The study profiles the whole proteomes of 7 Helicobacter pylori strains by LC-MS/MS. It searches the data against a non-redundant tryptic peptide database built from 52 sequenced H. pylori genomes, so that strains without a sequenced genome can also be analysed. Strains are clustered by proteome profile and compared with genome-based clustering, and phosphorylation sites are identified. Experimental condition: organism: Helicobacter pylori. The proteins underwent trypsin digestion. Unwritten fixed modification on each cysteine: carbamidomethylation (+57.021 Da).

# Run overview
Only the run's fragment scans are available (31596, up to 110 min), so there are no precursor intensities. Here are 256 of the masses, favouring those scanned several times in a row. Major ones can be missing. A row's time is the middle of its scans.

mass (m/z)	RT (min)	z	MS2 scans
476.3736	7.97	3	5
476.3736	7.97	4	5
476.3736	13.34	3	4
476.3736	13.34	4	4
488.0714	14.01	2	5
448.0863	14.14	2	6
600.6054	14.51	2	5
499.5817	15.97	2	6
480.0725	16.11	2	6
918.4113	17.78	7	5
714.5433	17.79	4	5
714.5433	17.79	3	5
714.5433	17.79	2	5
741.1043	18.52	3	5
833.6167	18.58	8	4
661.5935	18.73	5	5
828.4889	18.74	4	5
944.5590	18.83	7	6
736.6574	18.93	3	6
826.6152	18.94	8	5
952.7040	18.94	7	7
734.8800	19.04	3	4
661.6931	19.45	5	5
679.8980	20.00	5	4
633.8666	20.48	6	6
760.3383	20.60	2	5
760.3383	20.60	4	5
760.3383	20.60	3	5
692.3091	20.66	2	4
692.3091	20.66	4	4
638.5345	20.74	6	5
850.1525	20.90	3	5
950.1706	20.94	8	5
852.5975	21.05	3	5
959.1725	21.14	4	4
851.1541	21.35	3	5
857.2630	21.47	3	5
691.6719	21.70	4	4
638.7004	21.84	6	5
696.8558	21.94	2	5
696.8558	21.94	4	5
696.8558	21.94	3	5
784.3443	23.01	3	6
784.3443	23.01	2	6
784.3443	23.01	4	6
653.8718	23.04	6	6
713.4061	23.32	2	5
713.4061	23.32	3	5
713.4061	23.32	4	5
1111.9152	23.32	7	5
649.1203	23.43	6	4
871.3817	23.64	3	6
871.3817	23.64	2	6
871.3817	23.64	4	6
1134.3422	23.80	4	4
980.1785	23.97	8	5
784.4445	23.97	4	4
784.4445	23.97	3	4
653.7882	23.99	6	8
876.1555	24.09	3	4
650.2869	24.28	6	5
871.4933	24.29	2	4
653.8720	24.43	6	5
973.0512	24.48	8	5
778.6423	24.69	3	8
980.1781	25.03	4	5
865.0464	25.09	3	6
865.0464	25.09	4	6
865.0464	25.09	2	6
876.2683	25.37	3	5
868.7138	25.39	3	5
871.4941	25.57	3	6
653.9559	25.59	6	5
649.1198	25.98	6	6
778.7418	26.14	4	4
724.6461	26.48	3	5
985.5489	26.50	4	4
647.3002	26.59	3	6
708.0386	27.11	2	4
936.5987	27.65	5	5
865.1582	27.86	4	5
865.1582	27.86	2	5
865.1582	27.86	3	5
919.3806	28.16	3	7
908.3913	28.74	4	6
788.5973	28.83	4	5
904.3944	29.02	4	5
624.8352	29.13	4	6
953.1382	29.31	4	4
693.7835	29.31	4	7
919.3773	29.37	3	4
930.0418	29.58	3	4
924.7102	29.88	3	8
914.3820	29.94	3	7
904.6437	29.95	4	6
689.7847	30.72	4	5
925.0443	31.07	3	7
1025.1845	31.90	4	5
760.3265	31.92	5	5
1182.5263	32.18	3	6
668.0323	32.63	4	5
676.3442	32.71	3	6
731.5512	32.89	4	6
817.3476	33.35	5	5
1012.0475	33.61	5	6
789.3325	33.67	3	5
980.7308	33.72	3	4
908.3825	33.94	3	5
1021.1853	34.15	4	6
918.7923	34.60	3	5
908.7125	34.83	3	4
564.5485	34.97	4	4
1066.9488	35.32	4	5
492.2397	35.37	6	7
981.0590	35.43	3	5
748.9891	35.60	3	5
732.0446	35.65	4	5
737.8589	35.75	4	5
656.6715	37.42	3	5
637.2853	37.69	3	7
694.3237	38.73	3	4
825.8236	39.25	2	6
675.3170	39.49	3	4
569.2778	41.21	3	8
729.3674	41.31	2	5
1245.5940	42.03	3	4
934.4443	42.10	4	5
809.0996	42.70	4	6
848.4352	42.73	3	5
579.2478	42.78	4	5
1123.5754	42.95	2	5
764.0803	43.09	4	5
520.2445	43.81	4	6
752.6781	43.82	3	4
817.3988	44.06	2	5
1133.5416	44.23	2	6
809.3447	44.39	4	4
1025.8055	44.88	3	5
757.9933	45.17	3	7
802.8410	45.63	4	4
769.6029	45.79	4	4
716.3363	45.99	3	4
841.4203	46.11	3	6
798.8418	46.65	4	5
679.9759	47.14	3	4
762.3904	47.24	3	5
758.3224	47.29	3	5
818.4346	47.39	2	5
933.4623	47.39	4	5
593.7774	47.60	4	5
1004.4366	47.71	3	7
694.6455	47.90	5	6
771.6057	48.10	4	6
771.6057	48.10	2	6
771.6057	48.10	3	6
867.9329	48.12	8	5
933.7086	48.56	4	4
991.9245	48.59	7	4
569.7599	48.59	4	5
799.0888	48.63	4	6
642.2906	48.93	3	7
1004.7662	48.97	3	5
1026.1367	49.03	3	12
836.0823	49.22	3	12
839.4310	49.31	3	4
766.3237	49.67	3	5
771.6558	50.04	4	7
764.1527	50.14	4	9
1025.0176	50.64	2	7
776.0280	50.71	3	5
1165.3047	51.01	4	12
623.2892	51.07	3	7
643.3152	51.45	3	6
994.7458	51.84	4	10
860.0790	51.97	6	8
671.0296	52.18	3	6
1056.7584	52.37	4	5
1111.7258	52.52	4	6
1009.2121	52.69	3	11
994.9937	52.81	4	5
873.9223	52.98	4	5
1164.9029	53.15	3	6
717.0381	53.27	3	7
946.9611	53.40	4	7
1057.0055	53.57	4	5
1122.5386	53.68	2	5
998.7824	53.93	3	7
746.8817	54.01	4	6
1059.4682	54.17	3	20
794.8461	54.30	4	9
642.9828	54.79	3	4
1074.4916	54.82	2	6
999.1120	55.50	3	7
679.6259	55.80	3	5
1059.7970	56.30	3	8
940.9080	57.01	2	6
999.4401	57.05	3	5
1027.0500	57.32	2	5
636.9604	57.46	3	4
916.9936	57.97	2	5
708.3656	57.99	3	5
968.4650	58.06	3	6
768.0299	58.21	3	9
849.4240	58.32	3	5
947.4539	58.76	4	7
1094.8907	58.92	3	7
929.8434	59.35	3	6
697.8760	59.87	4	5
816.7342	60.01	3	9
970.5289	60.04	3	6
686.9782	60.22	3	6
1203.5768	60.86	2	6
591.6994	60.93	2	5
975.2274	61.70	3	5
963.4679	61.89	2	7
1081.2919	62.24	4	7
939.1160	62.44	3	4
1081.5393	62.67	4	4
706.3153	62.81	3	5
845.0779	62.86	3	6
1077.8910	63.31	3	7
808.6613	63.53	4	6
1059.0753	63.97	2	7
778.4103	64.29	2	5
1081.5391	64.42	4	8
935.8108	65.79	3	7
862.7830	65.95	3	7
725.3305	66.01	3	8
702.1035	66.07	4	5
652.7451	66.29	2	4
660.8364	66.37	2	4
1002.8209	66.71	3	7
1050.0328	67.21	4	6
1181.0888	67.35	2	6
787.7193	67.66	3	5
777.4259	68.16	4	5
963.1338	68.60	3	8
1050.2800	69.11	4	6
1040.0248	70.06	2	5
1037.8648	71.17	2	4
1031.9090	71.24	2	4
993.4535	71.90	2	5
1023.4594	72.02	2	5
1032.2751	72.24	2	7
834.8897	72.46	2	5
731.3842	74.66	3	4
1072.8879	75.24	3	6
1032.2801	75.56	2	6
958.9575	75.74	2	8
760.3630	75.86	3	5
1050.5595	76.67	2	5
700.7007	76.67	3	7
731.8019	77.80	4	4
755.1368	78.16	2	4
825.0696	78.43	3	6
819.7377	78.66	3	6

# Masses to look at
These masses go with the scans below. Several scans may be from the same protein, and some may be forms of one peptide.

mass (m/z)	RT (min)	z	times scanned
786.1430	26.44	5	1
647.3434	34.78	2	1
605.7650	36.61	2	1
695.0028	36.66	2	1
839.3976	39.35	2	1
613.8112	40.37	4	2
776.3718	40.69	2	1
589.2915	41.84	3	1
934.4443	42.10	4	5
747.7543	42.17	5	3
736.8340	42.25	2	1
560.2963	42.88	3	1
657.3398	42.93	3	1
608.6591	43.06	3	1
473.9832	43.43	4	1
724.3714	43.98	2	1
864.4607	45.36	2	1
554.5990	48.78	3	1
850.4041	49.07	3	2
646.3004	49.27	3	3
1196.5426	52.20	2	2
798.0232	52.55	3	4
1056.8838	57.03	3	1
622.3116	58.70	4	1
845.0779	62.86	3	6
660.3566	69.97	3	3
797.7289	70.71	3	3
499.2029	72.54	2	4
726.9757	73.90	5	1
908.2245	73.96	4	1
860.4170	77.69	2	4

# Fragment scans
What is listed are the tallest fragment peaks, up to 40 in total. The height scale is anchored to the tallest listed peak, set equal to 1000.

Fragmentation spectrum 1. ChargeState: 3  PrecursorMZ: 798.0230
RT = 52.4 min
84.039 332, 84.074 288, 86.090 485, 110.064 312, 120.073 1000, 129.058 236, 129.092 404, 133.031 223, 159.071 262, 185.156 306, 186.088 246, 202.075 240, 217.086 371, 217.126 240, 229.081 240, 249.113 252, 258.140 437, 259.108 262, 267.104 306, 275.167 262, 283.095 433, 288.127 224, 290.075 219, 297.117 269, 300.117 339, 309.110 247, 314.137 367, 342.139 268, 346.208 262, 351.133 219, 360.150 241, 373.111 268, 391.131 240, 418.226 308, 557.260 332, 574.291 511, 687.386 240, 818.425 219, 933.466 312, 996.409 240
Suggested sequence: NSCETFGAEFSAASDMINNAQK
P(correct): 0.45
Lower-ranked matches: NSCETFGAEFSAASDMLNNAQK, 0.45
These differ only by I and L, which have the same mass.
From: a variant or close relative of HopQ (hopQ, Q3KRX1)
Explained peaks for the first candidate: y2 275.167, y3 346.208, y5 574.291, y6 687.386, y7 818.425, y8 933.466, b2 202.075, b9 996.409, y2-NH3 258.140, y5-NH3 557.260, int. CET 391.131

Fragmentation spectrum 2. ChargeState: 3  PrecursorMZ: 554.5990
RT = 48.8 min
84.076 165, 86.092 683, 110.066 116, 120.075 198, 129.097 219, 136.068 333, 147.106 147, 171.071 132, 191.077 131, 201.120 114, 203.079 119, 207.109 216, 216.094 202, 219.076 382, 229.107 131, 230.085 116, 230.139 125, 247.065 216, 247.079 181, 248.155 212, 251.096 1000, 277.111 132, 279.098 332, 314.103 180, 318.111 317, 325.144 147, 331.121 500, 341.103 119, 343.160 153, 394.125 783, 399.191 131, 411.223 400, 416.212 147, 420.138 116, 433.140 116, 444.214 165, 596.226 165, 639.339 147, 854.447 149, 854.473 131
Suggested sequence: DYDMAVITNDIYTK
P(correct): 0.99
From: Urease accessory protein UreG (ureG, Q9ZMZ7)
Explained peaks: y2 248.155, y3 411.223, y5 639.339, y7 854.447, b2 279.098, b3 394.125, a2 251.096, int. DMA 318.111, int. TND 331.121, int. NDI 343.160, int. ITND 444.214

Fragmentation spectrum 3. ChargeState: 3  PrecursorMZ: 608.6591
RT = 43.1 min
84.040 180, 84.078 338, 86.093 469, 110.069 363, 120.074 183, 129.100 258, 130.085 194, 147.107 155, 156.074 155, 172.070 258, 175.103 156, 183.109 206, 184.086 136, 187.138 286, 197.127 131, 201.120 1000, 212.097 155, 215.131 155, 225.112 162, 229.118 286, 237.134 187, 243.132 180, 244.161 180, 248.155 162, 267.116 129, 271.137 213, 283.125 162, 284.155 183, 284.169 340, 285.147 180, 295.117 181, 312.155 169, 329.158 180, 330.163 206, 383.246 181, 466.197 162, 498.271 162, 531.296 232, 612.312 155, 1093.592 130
Suggested sequence: DLTINGVEIGTVNDVHK
P(correct): 0.90
From: a variant or close relative of Flagellin B (flaB, Q07911)
Explained peaks: y1 147.107, y2 284.169, y3 383.246, y4 498.271, y5 612.312, b2 229.118, b3 330.163, y1-H2O 129.100, y1-NH3 130.085, y10-H2O 1093.592, b3-H2O 312.155, a2 201.120, int. NGV 271.137, int. NDVH 466.197, imm(H) 110.069

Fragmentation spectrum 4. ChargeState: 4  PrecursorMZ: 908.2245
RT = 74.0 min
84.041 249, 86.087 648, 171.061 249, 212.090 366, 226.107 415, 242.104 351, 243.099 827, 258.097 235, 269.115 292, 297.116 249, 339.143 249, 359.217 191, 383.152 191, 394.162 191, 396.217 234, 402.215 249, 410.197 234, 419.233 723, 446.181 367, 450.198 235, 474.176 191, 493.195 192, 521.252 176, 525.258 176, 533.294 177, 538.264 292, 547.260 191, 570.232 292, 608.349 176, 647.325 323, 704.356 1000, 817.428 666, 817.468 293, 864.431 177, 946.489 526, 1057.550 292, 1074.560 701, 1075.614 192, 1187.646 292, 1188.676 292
Suggested sequence: TSAADFNNQTPQINQAQTLANTLIQELGNNPFR
P(correct): 0.90
From: HopQ (hopQ, Q3KRX1)
Explained peaks: y3 419.233, y4 533.294, y5 647.325, y6 704.356, y7 817.428, y8 946.489, y9 1074.560, y10 1187.646, b5 446.181, y3-NH3 402.215, y9-NH3 1057.550

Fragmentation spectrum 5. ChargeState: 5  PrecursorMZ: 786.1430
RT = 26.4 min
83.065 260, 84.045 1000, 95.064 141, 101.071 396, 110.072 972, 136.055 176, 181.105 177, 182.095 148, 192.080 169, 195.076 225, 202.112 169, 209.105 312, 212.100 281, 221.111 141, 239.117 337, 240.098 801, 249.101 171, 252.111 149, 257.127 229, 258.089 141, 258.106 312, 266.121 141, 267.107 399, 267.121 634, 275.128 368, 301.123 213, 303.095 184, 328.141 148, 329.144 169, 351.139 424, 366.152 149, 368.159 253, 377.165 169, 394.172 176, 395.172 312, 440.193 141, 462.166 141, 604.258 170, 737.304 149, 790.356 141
Suggested sequence: no peptide assigned

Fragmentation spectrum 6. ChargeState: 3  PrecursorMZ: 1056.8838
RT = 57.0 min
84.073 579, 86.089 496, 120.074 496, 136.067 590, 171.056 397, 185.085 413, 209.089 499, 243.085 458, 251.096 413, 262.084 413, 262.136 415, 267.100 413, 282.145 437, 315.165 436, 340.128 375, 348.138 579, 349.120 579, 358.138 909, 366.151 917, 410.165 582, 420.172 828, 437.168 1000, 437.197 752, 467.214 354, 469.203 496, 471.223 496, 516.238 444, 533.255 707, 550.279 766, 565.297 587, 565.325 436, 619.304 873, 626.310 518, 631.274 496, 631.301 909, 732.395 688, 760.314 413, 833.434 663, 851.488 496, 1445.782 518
Suggested sequence: NNHAISLTPPSAYDEIGQMQASINENILK
P(correct): 0.60
Lower-ranked matches: another sequence or form, 0.40
From: Chemotaxis protein (BB451_00780, A0AB73QR87), if the peptide is right
Explained peaks: y10++ 565.325, y13 1445.782, b3 366.151, b4 437.197, b5 550.279, b3-H2O 348.138, b3-NH3 349.120, b4-NH3 420.172, b5-NH3 533.255, b6-H2O 619.304, b7-H2O 732.395, b8-H2O 833.434, int. PPS 282.145, int. NEN-H2O 340.128, int. NEN 358.138, int. SAYD 437.168, int. INEN 471.223

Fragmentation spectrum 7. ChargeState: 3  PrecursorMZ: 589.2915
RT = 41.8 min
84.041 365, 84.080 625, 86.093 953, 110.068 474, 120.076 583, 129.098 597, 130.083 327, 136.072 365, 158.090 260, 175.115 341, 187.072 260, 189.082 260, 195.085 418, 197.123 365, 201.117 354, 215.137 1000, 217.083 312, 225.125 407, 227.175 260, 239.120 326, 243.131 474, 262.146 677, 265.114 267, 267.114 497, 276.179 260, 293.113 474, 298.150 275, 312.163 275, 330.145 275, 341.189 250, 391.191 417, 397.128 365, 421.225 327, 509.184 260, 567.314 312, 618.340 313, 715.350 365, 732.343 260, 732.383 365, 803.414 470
Suggested sequence: EIISEYEVANNLESR
P(correct): 0.99
From: ATP-dependent zinc metalloprotease FtsH (ftsH, P71408)
Explained peaks: y1 175.115, y2 262.146, y3 391.191, y5 618.340, y6 732.383, y7 803.414, b2 243.131, y1-NH3 158.090, y6-NH3 715.350, b2-H2O 225.125, a2 215.137, int. SEYE 509.184, imm(E-H2O) 84.041, imm(L/I) 86.093, imm(Y) 136.072

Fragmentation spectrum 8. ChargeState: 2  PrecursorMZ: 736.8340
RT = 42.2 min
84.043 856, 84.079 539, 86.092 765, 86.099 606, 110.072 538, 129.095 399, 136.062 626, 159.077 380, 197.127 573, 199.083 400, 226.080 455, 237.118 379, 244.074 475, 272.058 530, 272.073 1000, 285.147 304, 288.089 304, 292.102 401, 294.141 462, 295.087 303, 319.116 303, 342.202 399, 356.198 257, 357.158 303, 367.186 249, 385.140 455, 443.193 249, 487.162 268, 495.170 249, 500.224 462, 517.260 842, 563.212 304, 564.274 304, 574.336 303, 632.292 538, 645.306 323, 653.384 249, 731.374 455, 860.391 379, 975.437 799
Suggested sequence: [Gln->pyro-Glu]-QCLIDEVDGNGNR
P(correct): 0.99
From: DUF342 domain-containing protein (F7218_07645, A0A7K1P1X4)
Explained peaks: y5 517.260, y6 632.292, y7 731.374, y8 860.391, y9 975.437, b2 272.073, b3 385.140, y4-NH3 443.193, y5-NH3 500.224, a1 84.043, a2 244.074, a3 357.158, imm(L/I) 86.099

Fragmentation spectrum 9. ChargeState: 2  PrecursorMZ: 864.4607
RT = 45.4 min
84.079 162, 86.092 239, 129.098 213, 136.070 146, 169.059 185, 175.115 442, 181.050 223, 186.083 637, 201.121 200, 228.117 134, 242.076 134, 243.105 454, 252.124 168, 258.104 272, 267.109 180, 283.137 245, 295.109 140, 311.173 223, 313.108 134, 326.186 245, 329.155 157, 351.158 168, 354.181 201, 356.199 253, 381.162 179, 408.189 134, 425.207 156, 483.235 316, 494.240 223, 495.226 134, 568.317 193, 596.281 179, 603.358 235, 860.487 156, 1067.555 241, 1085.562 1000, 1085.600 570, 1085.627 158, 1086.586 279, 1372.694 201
Suggested sequence: NAGLSSIPGAGAEILSDR
P(correct): 0.90
From: Cyclic dehypoxanthine futalosine synthase (mqnC, A0A1A9H8C2)
Explained peaks: y1 175.115, y5 603.358, y11 1085.562, y14 1372.694, b2 186.083, b3 243.105, b4 356.199, y11-H2O 1067.555, b2-NH3 169.059, b5-H2O 425.207, int. GAE 258.104, int. PGAG 283.137

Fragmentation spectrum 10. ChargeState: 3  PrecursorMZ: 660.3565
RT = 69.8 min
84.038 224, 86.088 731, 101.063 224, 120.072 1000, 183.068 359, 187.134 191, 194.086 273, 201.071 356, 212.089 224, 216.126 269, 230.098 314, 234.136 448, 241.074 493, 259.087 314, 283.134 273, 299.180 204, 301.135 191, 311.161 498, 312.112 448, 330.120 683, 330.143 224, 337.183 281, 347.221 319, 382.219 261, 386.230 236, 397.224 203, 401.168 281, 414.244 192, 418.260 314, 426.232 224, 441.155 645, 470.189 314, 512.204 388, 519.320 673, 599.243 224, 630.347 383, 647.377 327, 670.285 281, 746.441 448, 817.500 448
Suggested sequence: EAEEAISAFTLAVQTALSK
P(correct): 0.90
From: a variant or close relative of DNA-binding protein HU (hup, Q9ZL08)
Explained peaks: y2 234.136, y3 347.221, y4 418.260, y5 519.320, y6 647.377, y7 746.441, y8 817.500, b3 330.120, y2-H2O 216.126, y6-NH3 630.347, b2-H2O 183.068, b3-H2O 312.112, b4-H2O 441.155, b5-H2O 512.204, int. EE 259.087, int. AEEA 401.168

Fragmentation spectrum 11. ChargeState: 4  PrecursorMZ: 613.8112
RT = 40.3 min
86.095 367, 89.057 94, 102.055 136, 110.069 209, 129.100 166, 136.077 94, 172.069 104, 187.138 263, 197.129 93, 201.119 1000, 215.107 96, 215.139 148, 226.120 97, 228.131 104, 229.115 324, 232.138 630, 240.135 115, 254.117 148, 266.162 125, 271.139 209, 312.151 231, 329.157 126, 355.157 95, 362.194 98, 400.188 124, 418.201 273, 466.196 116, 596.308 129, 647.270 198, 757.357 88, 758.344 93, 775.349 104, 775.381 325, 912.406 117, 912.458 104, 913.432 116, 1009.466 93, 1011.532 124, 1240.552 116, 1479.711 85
Compared with scan 3, this peptide measures about 628.26 Da heavier. Shared peaks include that scan's b2. Moved by the same mass: scan 3's y1 to 775.381 (y7 here), y5 to 1240.552 (y11 here).
Suggested sequence: DLTINGVEIGTVNDVHKNDADGR
P(correct): 0.90
From: a variant or close relative of Flagellin B (flaB, Q07911)
Explained peaks: y2 232.138, y4 418.201, y6 647.270, y7 775.381, y8 912.406, y11 1240.552, b2 229.115, y2-NH3 215.107, y3-H2O 329.157, y4-H2O 400.188, y7-H2O 757.357, y7-NH3 758.344, y14-H2O 1479.711, b3-H2O 312.151, b6-H2O 596.308, b19-NH3++ 1009.466, a2 201.119, int. NG 172.069, int. LT-CO 187.138, int. LT-H2O 197.129, int. LT 215.139, int. IN 228.131, int. HK 266.162, int. NGV 271.139, int. NDVH 466.196, imm(L/I) 86.095, imm(E) 102.055, imm(H) 110.069

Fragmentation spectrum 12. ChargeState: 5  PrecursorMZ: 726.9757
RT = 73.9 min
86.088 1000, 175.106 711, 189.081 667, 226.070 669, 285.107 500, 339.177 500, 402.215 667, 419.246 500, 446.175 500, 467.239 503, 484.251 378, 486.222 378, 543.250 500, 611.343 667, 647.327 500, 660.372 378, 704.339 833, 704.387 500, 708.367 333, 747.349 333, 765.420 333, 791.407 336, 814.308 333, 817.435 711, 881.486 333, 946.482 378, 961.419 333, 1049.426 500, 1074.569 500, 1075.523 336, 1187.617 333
Suggested sequence: TSAADFNNQTPQLDQAQTLANTLIQELGNNPFR
P(correct): 0.85
Lower-ranked matches: TSAADFNNQTPQINQAQTLANTLIQELGNNPFR as its M+1 isotope, 0.05
The fragments do not clearly separate these candidates.
From: HopQ (hopQ, Q3KRX1) (or a close relative)
Explained peaks for the first candidate: y3 419.246, y5 647.327, y6 704.339, y7 817.435, y8 946.482, y9 1074.569, y10 1187.617, b2 189.081, b5 446.175, y3-NH3 402.215

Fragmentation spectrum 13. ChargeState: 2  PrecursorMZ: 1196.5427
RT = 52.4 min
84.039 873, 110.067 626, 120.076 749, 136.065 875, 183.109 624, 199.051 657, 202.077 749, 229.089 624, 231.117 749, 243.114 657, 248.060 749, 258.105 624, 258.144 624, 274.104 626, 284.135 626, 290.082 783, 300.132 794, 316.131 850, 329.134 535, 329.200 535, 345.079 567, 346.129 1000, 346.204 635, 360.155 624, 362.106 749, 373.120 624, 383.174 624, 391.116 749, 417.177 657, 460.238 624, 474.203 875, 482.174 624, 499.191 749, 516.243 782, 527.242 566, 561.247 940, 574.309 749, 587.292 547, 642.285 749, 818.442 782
Suggested sequence: NSCETFGAEFSAASDMINNAQK
P(correct): 0.45
Lower-ranked matches: NSCETFGAEFSAASDMLNNAQK, 0.45; another sequence or form, 0.10
These differ only by I and L, which have the same mass.
From: a variant or close relative of HopQ (hopQ, Q3KRX1)
Explained peaks for the first candidate: y3 346.204, y4 460.238, y5 574.309, y7 818.442, b2 202.077, b3 362.106, y2-NH3 258.144, b3-NH3 345.079, imm(F) 120.076

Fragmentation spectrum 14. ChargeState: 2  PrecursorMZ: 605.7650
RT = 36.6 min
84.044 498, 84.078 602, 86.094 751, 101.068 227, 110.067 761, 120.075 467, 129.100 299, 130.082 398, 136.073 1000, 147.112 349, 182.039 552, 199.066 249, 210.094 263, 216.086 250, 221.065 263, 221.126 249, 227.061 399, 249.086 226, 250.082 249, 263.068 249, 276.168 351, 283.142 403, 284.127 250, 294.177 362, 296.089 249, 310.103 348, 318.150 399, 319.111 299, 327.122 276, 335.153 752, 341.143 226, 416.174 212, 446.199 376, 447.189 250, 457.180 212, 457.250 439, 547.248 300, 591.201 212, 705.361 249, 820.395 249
Suggested sequence: DM[Oxidation]QDTFYFK
P(correct): 0.99
From: Phenylalanine--tRNA ligase alpha subunit (pheS, P56146)
Explained peaks: y1 147.112, y2 294.177, y3 457.250, y5 705.361, y6 820.395, b2 263.068, y1-H2O 129.100, y1-NH3 130.082, y2-H2O 276.168, imm(Q-NH3) 84.044, imm(K-NH3) 84.078, imm(Q) 101.068

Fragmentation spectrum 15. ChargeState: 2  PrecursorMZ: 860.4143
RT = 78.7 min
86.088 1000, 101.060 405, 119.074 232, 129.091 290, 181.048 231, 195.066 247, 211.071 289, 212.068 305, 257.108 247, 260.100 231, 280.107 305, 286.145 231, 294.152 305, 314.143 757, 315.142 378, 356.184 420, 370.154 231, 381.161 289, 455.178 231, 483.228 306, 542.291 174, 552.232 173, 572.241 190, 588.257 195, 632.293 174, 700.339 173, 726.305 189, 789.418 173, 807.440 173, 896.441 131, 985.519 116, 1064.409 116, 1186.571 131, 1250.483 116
Suggested sequence: no reliable match

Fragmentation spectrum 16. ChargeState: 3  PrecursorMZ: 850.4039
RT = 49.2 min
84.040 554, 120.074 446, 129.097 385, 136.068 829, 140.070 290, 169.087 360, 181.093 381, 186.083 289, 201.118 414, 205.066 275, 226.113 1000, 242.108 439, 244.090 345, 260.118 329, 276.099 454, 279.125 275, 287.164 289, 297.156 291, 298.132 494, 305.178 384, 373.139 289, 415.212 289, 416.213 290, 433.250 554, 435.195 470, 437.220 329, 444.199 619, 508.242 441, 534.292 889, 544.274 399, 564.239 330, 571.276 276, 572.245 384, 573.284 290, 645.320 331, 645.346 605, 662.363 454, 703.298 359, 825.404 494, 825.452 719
Suggested sequence: SSPAGAM[Oxidation]GAMFNEVTSAVYQTQGTK
P(correct): 0.30
Lower-ranked matches: SSPAGAMGAM[Oxidation]FNEVTSAVYQTQGTK, 0.25; another sequence or form, 0.45
The site of the modification is ambiguous.
From: 2-oxoacid:ferredoxin oxidoreductase subunit alpha (HGK51_05280, A0ABD7CCW7), if the peptide is right
Explained peaks for the first candidate: y3 305.178, y4 433.250, y5 534.292, y6 662.363, y7 825.404, y3-H2O 287.164, y4-NH3 416.213, y6-NH3 645.320, int. GAM[Oxidation] 276.099, int. PAGA 297.156, int. PAGAM[Oxidation] 444.199

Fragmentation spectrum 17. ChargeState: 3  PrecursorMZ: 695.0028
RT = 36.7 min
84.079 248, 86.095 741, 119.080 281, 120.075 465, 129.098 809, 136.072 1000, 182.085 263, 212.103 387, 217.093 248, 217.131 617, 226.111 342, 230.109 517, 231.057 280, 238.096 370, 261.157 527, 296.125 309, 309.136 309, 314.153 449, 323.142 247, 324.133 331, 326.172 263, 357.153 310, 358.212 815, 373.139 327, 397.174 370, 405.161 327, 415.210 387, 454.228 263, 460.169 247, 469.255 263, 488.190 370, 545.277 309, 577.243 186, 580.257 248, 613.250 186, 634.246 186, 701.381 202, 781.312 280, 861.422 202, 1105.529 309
Suggested sequence: TQNAQSANYPFCTIEPNK
P(correct): 0.90
From: Ribosome-binding ATPase YchF (ychF, O25293)
Explained peaks: y2 261.157, y3 358.212, y6 701.381, y7 861.422, y9 1105.529, b2 230.109, b4 415.210, y4-H2O 469.255, b2-H2O 212.103, b4-H2O 397.174, b6-NH3 613.250, int. QNA 314.153, int. PFC 405.161, int. IEPN 454.228, imm(K-NH3) 84.079, imm(L/I) 86.095

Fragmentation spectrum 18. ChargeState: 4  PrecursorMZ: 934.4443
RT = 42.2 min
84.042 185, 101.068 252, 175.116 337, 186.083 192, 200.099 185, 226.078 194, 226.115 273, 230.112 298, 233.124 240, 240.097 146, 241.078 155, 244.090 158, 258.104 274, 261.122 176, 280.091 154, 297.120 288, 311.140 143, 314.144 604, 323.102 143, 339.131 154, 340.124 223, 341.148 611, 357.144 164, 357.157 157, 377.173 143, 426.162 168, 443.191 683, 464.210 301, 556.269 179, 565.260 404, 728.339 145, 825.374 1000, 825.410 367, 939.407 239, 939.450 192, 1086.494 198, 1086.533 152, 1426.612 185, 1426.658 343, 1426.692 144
Suggested sequence: NAQEIVTQAQSLNNQQNNQNAPQDFNPYTSSDR
P(correct): 0.90
From: Outer membrane protein HopZ (hopZ, A0A377RNP4)
Explained peaks: y1 175.116, y3 377.173, y4 464.210, y5 565.260, y6 728.339, y7 825.374, y8 939.407, y9 1086.494, y12 1426.612, b2 186.083, b3 314.144, b4 443.191, b5 556.269, b3-NH3 297.120, b4-NH3 426.162, int. AQ 200.099, int. PQ 226.115, int. TQ 230.112, int. PY-CO 233.124, int. QE-H2O 240.097, int. QD 244.090, int. QE 258.104, int. PY 261.122, int. PQD 341.148, int. NNQ 357.144, imm(E-H2O) 84.042, imm(Q) 101.068

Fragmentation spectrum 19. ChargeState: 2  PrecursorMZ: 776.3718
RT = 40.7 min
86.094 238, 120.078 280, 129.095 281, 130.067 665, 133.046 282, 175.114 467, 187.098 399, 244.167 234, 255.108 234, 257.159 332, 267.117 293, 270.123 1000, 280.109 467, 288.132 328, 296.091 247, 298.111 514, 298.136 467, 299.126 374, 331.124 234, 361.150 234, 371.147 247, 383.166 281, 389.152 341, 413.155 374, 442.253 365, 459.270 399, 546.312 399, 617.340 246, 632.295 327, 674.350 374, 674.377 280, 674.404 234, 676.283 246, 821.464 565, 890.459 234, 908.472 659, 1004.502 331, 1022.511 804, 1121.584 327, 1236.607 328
Suggested sequence: EWDVNSFGASGAGVR
P(correct): 0.99
From: Cytosol aminopeptidase (pepA, O25294)
Explained peaks: y5 459.270, y6 546.312, y7 617.340, y8 674.350, y10 908.472, y11 1022.511, y12 1121.584, y13 1236.607, y2-NH3 257.159, y5-NH3 442.253, y10-H2O 890.459, y11-H2O 1004.502, b3-H2O 413.155, a2 288.132, imm(F) 120.078

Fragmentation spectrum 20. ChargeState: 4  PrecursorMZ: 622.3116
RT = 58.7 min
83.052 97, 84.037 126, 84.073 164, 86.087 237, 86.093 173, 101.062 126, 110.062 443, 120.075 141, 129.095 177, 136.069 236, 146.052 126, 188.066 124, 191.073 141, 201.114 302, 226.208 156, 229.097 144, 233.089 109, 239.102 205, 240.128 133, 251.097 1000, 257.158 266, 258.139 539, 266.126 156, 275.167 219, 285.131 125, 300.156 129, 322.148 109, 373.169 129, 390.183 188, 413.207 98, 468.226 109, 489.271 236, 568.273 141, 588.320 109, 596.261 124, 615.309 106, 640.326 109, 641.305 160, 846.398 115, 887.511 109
Suggested sequence: DYDLTHTPMFHQIEGLVVDQK
P(correct): 0.90
From: Phenylalanine--tRNA ligase alpha subunit (pheS, P56146)
Explained peaks: y2 275.167, y3 390.183, y4 489.271, y5 588.320, y8 887.511, b6++ 373.169, y2-H2O 257.158, y2-NH3 258.139, a2 251.097, int. IEG 300.156, imm(L/I) 86.093

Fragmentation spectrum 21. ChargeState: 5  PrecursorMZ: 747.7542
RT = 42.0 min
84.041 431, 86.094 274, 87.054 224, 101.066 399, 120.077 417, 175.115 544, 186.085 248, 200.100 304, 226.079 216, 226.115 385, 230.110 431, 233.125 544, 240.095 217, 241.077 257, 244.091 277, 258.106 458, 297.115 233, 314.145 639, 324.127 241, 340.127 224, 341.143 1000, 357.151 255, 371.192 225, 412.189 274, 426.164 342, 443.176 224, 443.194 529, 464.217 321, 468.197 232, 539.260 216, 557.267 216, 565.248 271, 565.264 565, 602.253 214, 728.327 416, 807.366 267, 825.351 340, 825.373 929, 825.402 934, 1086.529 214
Same neutral mass as scan 18, at another charge and at about the same time. The peaks in common include scan 18's b2, b3, b4, y1, y4, y5, y6 and y7.
Suggested sequence: NAQEIVTQAQSLNNQQNNQNAPQDFNPYTSSDR
P(correct): 0.90
From: Outer membrane protein HopZ (hopZ, A0A377RNP4)
Explained peaks: y1 175.115, y4 464.217, y5 565.264, y6 728.327, y7 825.373, b2 186.085, b3 314.145, b4 443.194, y7-H2O 807.366, b3-NH3 297.115, b4-NH3 426.164, b5-NH3 539.260, a1 87.054, int. PQD 341.143, int. NNQ 357.151, int. QEI 371.192, int. APQD 412.189, int. PQDFN 602.253, imm(L/I) 86.094

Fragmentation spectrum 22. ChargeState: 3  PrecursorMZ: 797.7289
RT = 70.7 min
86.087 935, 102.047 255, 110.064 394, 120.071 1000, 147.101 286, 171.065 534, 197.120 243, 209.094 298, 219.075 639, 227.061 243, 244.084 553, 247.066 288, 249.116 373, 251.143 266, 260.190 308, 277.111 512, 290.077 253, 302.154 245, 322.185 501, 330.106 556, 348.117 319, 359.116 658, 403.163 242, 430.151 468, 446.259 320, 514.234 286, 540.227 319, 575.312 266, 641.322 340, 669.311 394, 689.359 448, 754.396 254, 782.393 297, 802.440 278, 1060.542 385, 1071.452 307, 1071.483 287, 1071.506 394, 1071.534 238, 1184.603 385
Suggested sequence: DMTIAHLCEIFEEINEDALK
P(correct): 0.99
From: 2-oxoacid:ferredoxin oxidoreductase subunit alpha (HGK51_05280, A0ABD7CCW7)
Explained peaks: y2 260.190, y4 446.259, y5 575.312, y6 689.359, y7 802.440, y9 1060.542, b2 247.066, b3 348.117, b6 669.311, b7 782.393, b9 1071.452, b3-H2O 330.106, b5-H2O 514.234, a2 219.075, a6 641.322, a7 754.396, int. IAH 322.185, int. LCE 403.163, int. HLCE 540.227

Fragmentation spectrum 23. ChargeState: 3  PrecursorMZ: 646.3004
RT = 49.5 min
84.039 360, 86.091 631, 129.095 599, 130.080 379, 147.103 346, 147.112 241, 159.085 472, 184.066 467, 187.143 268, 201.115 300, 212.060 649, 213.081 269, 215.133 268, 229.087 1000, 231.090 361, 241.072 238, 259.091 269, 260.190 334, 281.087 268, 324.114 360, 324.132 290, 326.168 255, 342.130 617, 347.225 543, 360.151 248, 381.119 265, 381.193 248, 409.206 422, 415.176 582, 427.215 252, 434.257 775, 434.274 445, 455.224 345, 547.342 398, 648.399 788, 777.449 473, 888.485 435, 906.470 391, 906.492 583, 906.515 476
Suggested sequence: NNWGN[Deamidated]GCAGVEETLSSLK
P(correct): 0.80
Lower-ranked matches: NNWGNGCAGVEETLSSLK as its M+1 isotope, 0.10
The extra dalton could be deamidation or an isotope peak.
From: HopQ (hopQ, Q3KRX1)
Explained peaks for the first candidate: y1 147.112, y2 260.190, y3 347.225, y4 434.257, y5 547.342, y6 648.399, y7 777.449, y8 906.470, b2 229.087, b3 415.176, y8-H2O 888.485, b2-NH3 212.060

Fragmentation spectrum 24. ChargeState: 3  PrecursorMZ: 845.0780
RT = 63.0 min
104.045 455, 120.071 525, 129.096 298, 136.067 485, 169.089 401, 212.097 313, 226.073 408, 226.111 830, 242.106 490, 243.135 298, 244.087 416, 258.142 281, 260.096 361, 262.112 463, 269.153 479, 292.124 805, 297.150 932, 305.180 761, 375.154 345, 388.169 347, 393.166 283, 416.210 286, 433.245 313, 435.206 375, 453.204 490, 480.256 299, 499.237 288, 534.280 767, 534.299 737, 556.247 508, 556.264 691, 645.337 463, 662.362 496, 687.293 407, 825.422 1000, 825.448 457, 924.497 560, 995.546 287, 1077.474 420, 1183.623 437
Suggested sequence: SSPAGAMGAMFNEVTSAVYQTQGTK
P(correct): 0.90
From: 2-oxoacid:ferredoxin oxidoreductase subunit alpha (HGK51_05280, A0ABD7CCW7)
Explained peaks: y3 305.180, y4 433.245, y5 534.280, y6 662.362, y7 825.422, y8 924.497, y9 995.546, y11 1183.623, y4-NH3 416.210, y6-NH3 645.337, b6-H2O 453.204, int. MFN 393.166

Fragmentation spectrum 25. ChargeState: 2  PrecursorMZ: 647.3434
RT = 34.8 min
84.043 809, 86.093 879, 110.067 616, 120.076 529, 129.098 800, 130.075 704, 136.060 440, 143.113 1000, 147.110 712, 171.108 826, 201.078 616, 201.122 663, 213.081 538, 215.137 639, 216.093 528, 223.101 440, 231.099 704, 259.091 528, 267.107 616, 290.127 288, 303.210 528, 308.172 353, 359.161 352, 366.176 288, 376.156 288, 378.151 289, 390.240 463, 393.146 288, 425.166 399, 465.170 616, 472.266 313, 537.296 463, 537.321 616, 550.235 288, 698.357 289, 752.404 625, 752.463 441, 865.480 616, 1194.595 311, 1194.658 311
Suggested sequence: VAEELSQFSGVK
P(correct): 0.99
From: Fumarate hydratase class II (fumC, Q9ZJQ9)
Explained peaks: y1 147.110, y3 303.210, y4 390.240, y5 537.296, y7 752.404, y8 865.480, y11 1194.595, b2 171.108, a2 143.113, imm(E-H2O) 84.043

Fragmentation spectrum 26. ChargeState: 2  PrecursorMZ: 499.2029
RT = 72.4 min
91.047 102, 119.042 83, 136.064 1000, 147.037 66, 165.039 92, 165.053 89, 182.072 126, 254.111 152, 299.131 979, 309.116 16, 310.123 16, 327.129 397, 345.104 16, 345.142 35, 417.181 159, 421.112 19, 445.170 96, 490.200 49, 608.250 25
Suggested sequence: unassigned

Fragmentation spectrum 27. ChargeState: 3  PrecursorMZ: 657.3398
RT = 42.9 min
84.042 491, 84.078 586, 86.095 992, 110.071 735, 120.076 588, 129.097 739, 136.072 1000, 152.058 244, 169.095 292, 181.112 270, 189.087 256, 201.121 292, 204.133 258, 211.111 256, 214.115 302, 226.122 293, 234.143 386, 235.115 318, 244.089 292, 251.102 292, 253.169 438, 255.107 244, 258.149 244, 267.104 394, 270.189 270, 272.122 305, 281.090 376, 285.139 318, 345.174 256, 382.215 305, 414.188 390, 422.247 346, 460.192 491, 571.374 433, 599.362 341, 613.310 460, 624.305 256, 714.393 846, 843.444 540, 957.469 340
Suggested sequence: RLETVDENIDYLSFQK
P(correct): 0.90
From: ABC transporter ATP-binding protein (HG562_01770, A0AAE7TS30)
Explained peaks: y3 422.247, b2 270.189, b5 599.362, b6 714.393, b7 843.444, b8 957.469, y2-NH3 258.149, b2-NH3 253.169, b3-NH3 382.215, a5 571.374, imm(L/I) 86.095

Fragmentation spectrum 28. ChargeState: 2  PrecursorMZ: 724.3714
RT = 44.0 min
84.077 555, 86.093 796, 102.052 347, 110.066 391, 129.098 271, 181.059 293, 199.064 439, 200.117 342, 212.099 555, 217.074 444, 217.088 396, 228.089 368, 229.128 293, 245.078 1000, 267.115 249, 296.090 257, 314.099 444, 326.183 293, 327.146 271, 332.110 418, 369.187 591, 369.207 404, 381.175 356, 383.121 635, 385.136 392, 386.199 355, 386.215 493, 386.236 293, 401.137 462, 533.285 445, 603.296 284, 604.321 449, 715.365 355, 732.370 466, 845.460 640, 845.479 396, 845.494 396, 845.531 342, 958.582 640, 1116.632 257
Suggested sequence: DESSAILQAFPNR
P(correct): 0.99
From: Bifunctional enzyme IspD/IspF (ispDF, A0AAD1G484)
Explained peaks: y3 386.215, y4 533.285, y5 604.321, y6 732.370, y7 845.460, y10 1116.632, b2 245.078, b3 332.110, y3-NH3 369.187, b3-H2O 314.099, b4-H2O 401.137, a2 217.088, precursor-H2O++ 715.365, int. PN 212.099, imm(E) 102.052

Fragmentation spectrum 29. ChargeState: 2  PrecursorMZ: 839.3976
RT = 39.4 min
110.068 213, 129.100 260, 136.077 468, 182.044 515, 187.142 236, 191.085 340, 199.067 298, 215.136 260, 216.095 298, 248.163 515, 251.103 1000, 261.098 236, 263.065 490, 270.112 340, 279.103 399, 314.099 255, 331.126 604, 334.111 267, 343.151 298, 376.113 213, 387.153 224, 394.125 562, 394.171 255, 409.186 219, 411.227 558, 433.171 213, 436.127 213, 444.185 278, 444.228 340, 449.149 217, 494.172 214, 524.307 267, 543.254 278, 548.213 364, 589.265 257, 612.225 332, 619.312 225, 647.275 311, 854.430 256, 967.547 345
Against scan 2, this peptide measures about 16.01 Da heavier. The peaks in common include scan 2's b2, b3, y3 and y7.
Suggested sequence: DYDM[Oxidation]AVITNDIYTK
P(correct): 0.99
From: Urease accessory protein UreG (ureG, Q9ZMZ7)
Explained peaks: y2 248.163, y3 411.227, y4 524.307, y7 854.430, y8 967.547, b2 279.103, b3 394.125, b5 612.225, b2-H2O 261.098, b3-H2O 376.113, b6-CH4SO 647.275, a2 251.103, int. TND 331.126, int. DM[Oxidation]A 334.111, imm(Y) 136.077

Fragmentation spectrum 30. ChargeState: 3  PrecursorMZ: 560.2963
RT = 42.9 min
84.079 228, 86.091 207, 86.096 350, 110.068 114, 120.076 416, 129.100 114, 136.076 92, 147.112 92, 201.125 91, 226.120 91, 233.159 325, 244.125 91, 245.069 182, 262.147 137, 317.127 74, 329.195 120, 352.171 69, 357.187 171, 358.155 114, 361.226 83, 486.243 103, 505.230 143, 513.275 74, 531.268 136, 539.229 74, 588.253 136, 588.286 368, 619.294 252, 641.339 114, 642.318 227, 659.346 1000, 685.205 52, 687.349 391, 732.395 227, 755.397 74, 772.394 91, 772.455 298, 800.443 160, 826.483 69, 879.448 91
Suggested sequence: RAESSGVIFIDEIDK
P(correct): 0.99
From: ATP-dependent protease ATPase subunit HslU (hslU, O25254)
Explained peaks: y1 147.112, y2 262.147, y5 619.294, y6 732.395, y7 879.448, b3 357.187, b5 531.268, b6 588.286, b7 687.349, b8 800.443, y2-H2O 244.125, y4-H2O 486.243, a3 329.195, int. FIDE 505.230, imm(L/I) 86.096

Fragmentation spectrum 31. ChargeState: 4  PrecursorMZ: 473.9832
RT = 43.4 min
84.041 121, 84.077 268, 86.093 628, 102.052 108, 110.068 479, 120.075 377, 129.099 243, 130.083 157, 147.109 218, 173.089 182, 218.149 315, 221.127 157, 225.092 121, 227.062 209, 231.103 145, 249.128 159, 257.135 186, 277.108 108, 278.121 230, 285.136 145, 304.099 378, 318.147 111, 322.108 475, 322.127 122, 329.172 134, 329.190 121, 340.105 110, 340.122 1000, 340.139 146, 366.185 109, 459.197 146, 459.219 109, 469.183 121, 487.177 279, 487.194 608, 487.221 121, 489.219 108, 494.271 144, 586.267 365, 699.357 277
Suggested sequence: DSHFVILAEDGNTFEAK
P(correct): 0.90
From: a variant or close relative of Thioredoxin reductase (trxB, P56431)
Explained peaks: y1 147.109, y2 218.149, y4 494.271, b3 340.122, b4 487.194, b5 586.267, b6 699.357, y1-NH3 130.083, y3-H2O 329.190, b3-H2O 322.108, b4-H2O 469.183, a4 459.197

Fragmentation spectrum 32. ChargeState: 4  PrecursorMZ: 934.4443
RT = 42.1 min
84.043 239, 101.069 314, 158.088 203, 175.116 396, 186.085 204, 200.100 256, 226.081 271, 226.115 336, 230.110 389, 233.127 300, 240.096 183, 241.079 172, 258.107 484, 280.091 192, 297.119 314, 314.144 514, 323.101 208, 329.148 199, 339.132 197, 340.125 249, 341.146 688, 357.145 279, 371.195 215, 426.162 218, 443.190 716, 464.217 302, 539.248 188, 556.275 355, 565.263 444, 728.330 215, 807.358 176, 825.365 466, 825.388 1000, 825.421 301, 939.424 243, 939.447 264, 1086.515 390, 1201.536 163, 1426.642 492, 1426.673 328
The same precursor as scan 18 and at about the same time. Shared peaks include scan 18's y1, y4, y5, y6, y7, y8, y9 and y12.
Suggested sequence: NAQEIVTQAQSLNNQQNNQNAPQDFNPYTSSDR
P(correct): 0.90
From: Outer membrane protein HopZ (hopZ, A0A377RNP4)
Explained peaks: y1 175.116, y4 464.217, y5 565.263, y6 728.330, y7 825.365, y8 939.424, y9 1086.515, y10 1201.536, y12 1426.642, b2 186.085, b3 314.144, b4 443.190, b5 556.275, y7-H2O 807.358, b3-NH3 297.119, b4-NH3 426.162, b5-NH3 539.248, a2 158.088, int. QE-H2O 240.096, int. QE 258.107, int. AQE 329.148, int. PQD 341.146, int. QEI 371.195, imm(E-H2O) 84.043, imm(Q) 101.069

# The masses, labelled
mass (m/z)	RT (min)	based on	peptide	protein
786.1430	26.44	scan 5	unlabelled	-
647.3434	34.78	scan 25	VAEELSQFSGVK	fumC
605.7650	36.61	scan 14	DM[Oxidation]QDTFYFK	pheS
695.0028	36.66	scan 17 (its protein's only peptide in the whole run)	TQNAQSANYPFCTIEPNK	ychF (rests on one peptide)
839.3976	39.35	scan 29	DYDM[Oxidation]AVITNDIYTK	ureG
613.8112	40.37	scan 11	DLTINGVEIGTVNDVHKNDADGR	a variant or close relative of flaB
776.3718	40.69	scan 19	EWDVNSFGASGAGVR	pepA
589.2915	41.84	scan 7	EIISEYEVANNLESR	ftsH
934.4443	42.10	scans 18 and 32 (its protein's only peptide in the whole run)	NAQEIVTQAQSLNNQQNNQNAPQDFNPYTSSDR	hopZ (rests on one peptide)
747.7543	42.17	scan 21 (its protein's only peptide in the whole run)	NAQEIVTQAQSLNNQQNNQNAPQDFNPYTSSDR	hopZ (rests on one peptide)
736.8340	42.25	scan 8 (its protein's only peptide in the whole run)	[Gln->pyro-Glu]-QCLIDEVDGNGNR	DUF342 domain-containing protein (A0A7K1P1X4) (rests on one peptide)
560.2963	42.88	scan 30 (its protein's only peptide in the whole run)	RAESSGVIFIDEIDK	hslU (rests on one peptide)
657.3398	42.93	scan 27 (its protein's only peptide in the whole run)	RLETVDENIDYLSFQK	ABC transporter ATP-binding protein (A0AAE7TS30) (rests on one peptide)
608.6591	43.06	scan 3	DLTINGVEIGTVNDVHK	a variant or close relative of flaB
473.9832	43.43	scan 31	DSHFVILAEDGNTFEAK	a variant or close relative of trxB
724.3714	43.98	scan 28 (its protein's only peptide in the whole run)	DESSAILQAFPNR	ispDF (rests on one peptide)
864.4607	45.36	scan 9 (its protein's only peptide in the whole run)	NAGLSSIPGAGAEILSDR	mqnC (rests on one peptide)
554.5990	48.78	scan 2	DYDMAVITNDIYTK	ureG
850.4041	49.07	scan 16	SSPAGAM[Oxidation]GAMFNEVTSAVYQTQGTK (only a guess)	2-oxoacid:ferredoxin oxidoreductase subunit alpha (A0ABD7CCW7), if the peptide is right
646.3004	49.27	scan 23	NNWGN[Deamidated]GCAGVEETLSSLK (uncertain)	hopQ
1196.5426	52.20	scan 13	NSCETFGAEFSAASDMINNAQK (I or L uncertain)	a variant or close relative of hopQ
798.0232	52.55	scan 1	NSCETFGAEFSAASDMINNAQK (I or L uncertain)	a variant or close relative of hopQ
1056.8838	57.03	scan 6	NNHAISLTPPSAYDEIGQMQASINENILK (uncertain)	Chemotaxis protein (A0AB73QR87), if the peptide is right
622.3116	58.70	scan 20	DYDLTHTPMFHQIEGLVVDQK	pheS
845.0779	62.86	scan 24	SSPAGAMGAMFNEVTSAVYQTQGTK	2-oxoacid:ferredoxin oxidoreductase subunit alpha (A0ABD7CCW7)
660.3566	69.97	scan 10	EAEEAISAFTLAVQTALSK	a variant or close relative of hup
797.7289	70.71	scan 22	DMTIAHLCEIFEEINEDALK	2-oxoacid:ferredoxin oxidoreductase subunit alpha (A0ABD7CCW7)
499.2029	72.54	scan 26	unlabelled	-
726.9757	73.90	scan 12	TSAADFNNQTPQLDQAQTLANTLIQELGNNPFR	hopQ (or a close relative)
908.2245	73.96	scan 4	TSAADFNNQTPQINQAQTLANTLIQELGNNPFR	hopQ
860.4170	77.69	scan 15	unlabelled	-

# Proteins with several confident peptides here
- Scans 1, 4, 12, 13 and 23: 4 peptides of HopQ (hopQ, Q3KRX1) or of its close relatives.
- Scans 3 and 11: 2 peptides of Flagellin B (flaB, Q07911) or of its close relatives.
- Scans 14 and 20: 2 peptides of Phenylalanine--tRNA ligase alpha subunit (pheS, P56146). These scans cover residues 145-153 and 189-209 of its 328 residues.
- Scans 22 and 24: 2 peptides of 2-oxoacid:ferredoxin oxidoreductase subunit alpha (HGK51_05280, A0ABD7CCW7). These scans cover residues 328-352 and 367-386 of its 407 residues. Scan 16 may belong here too.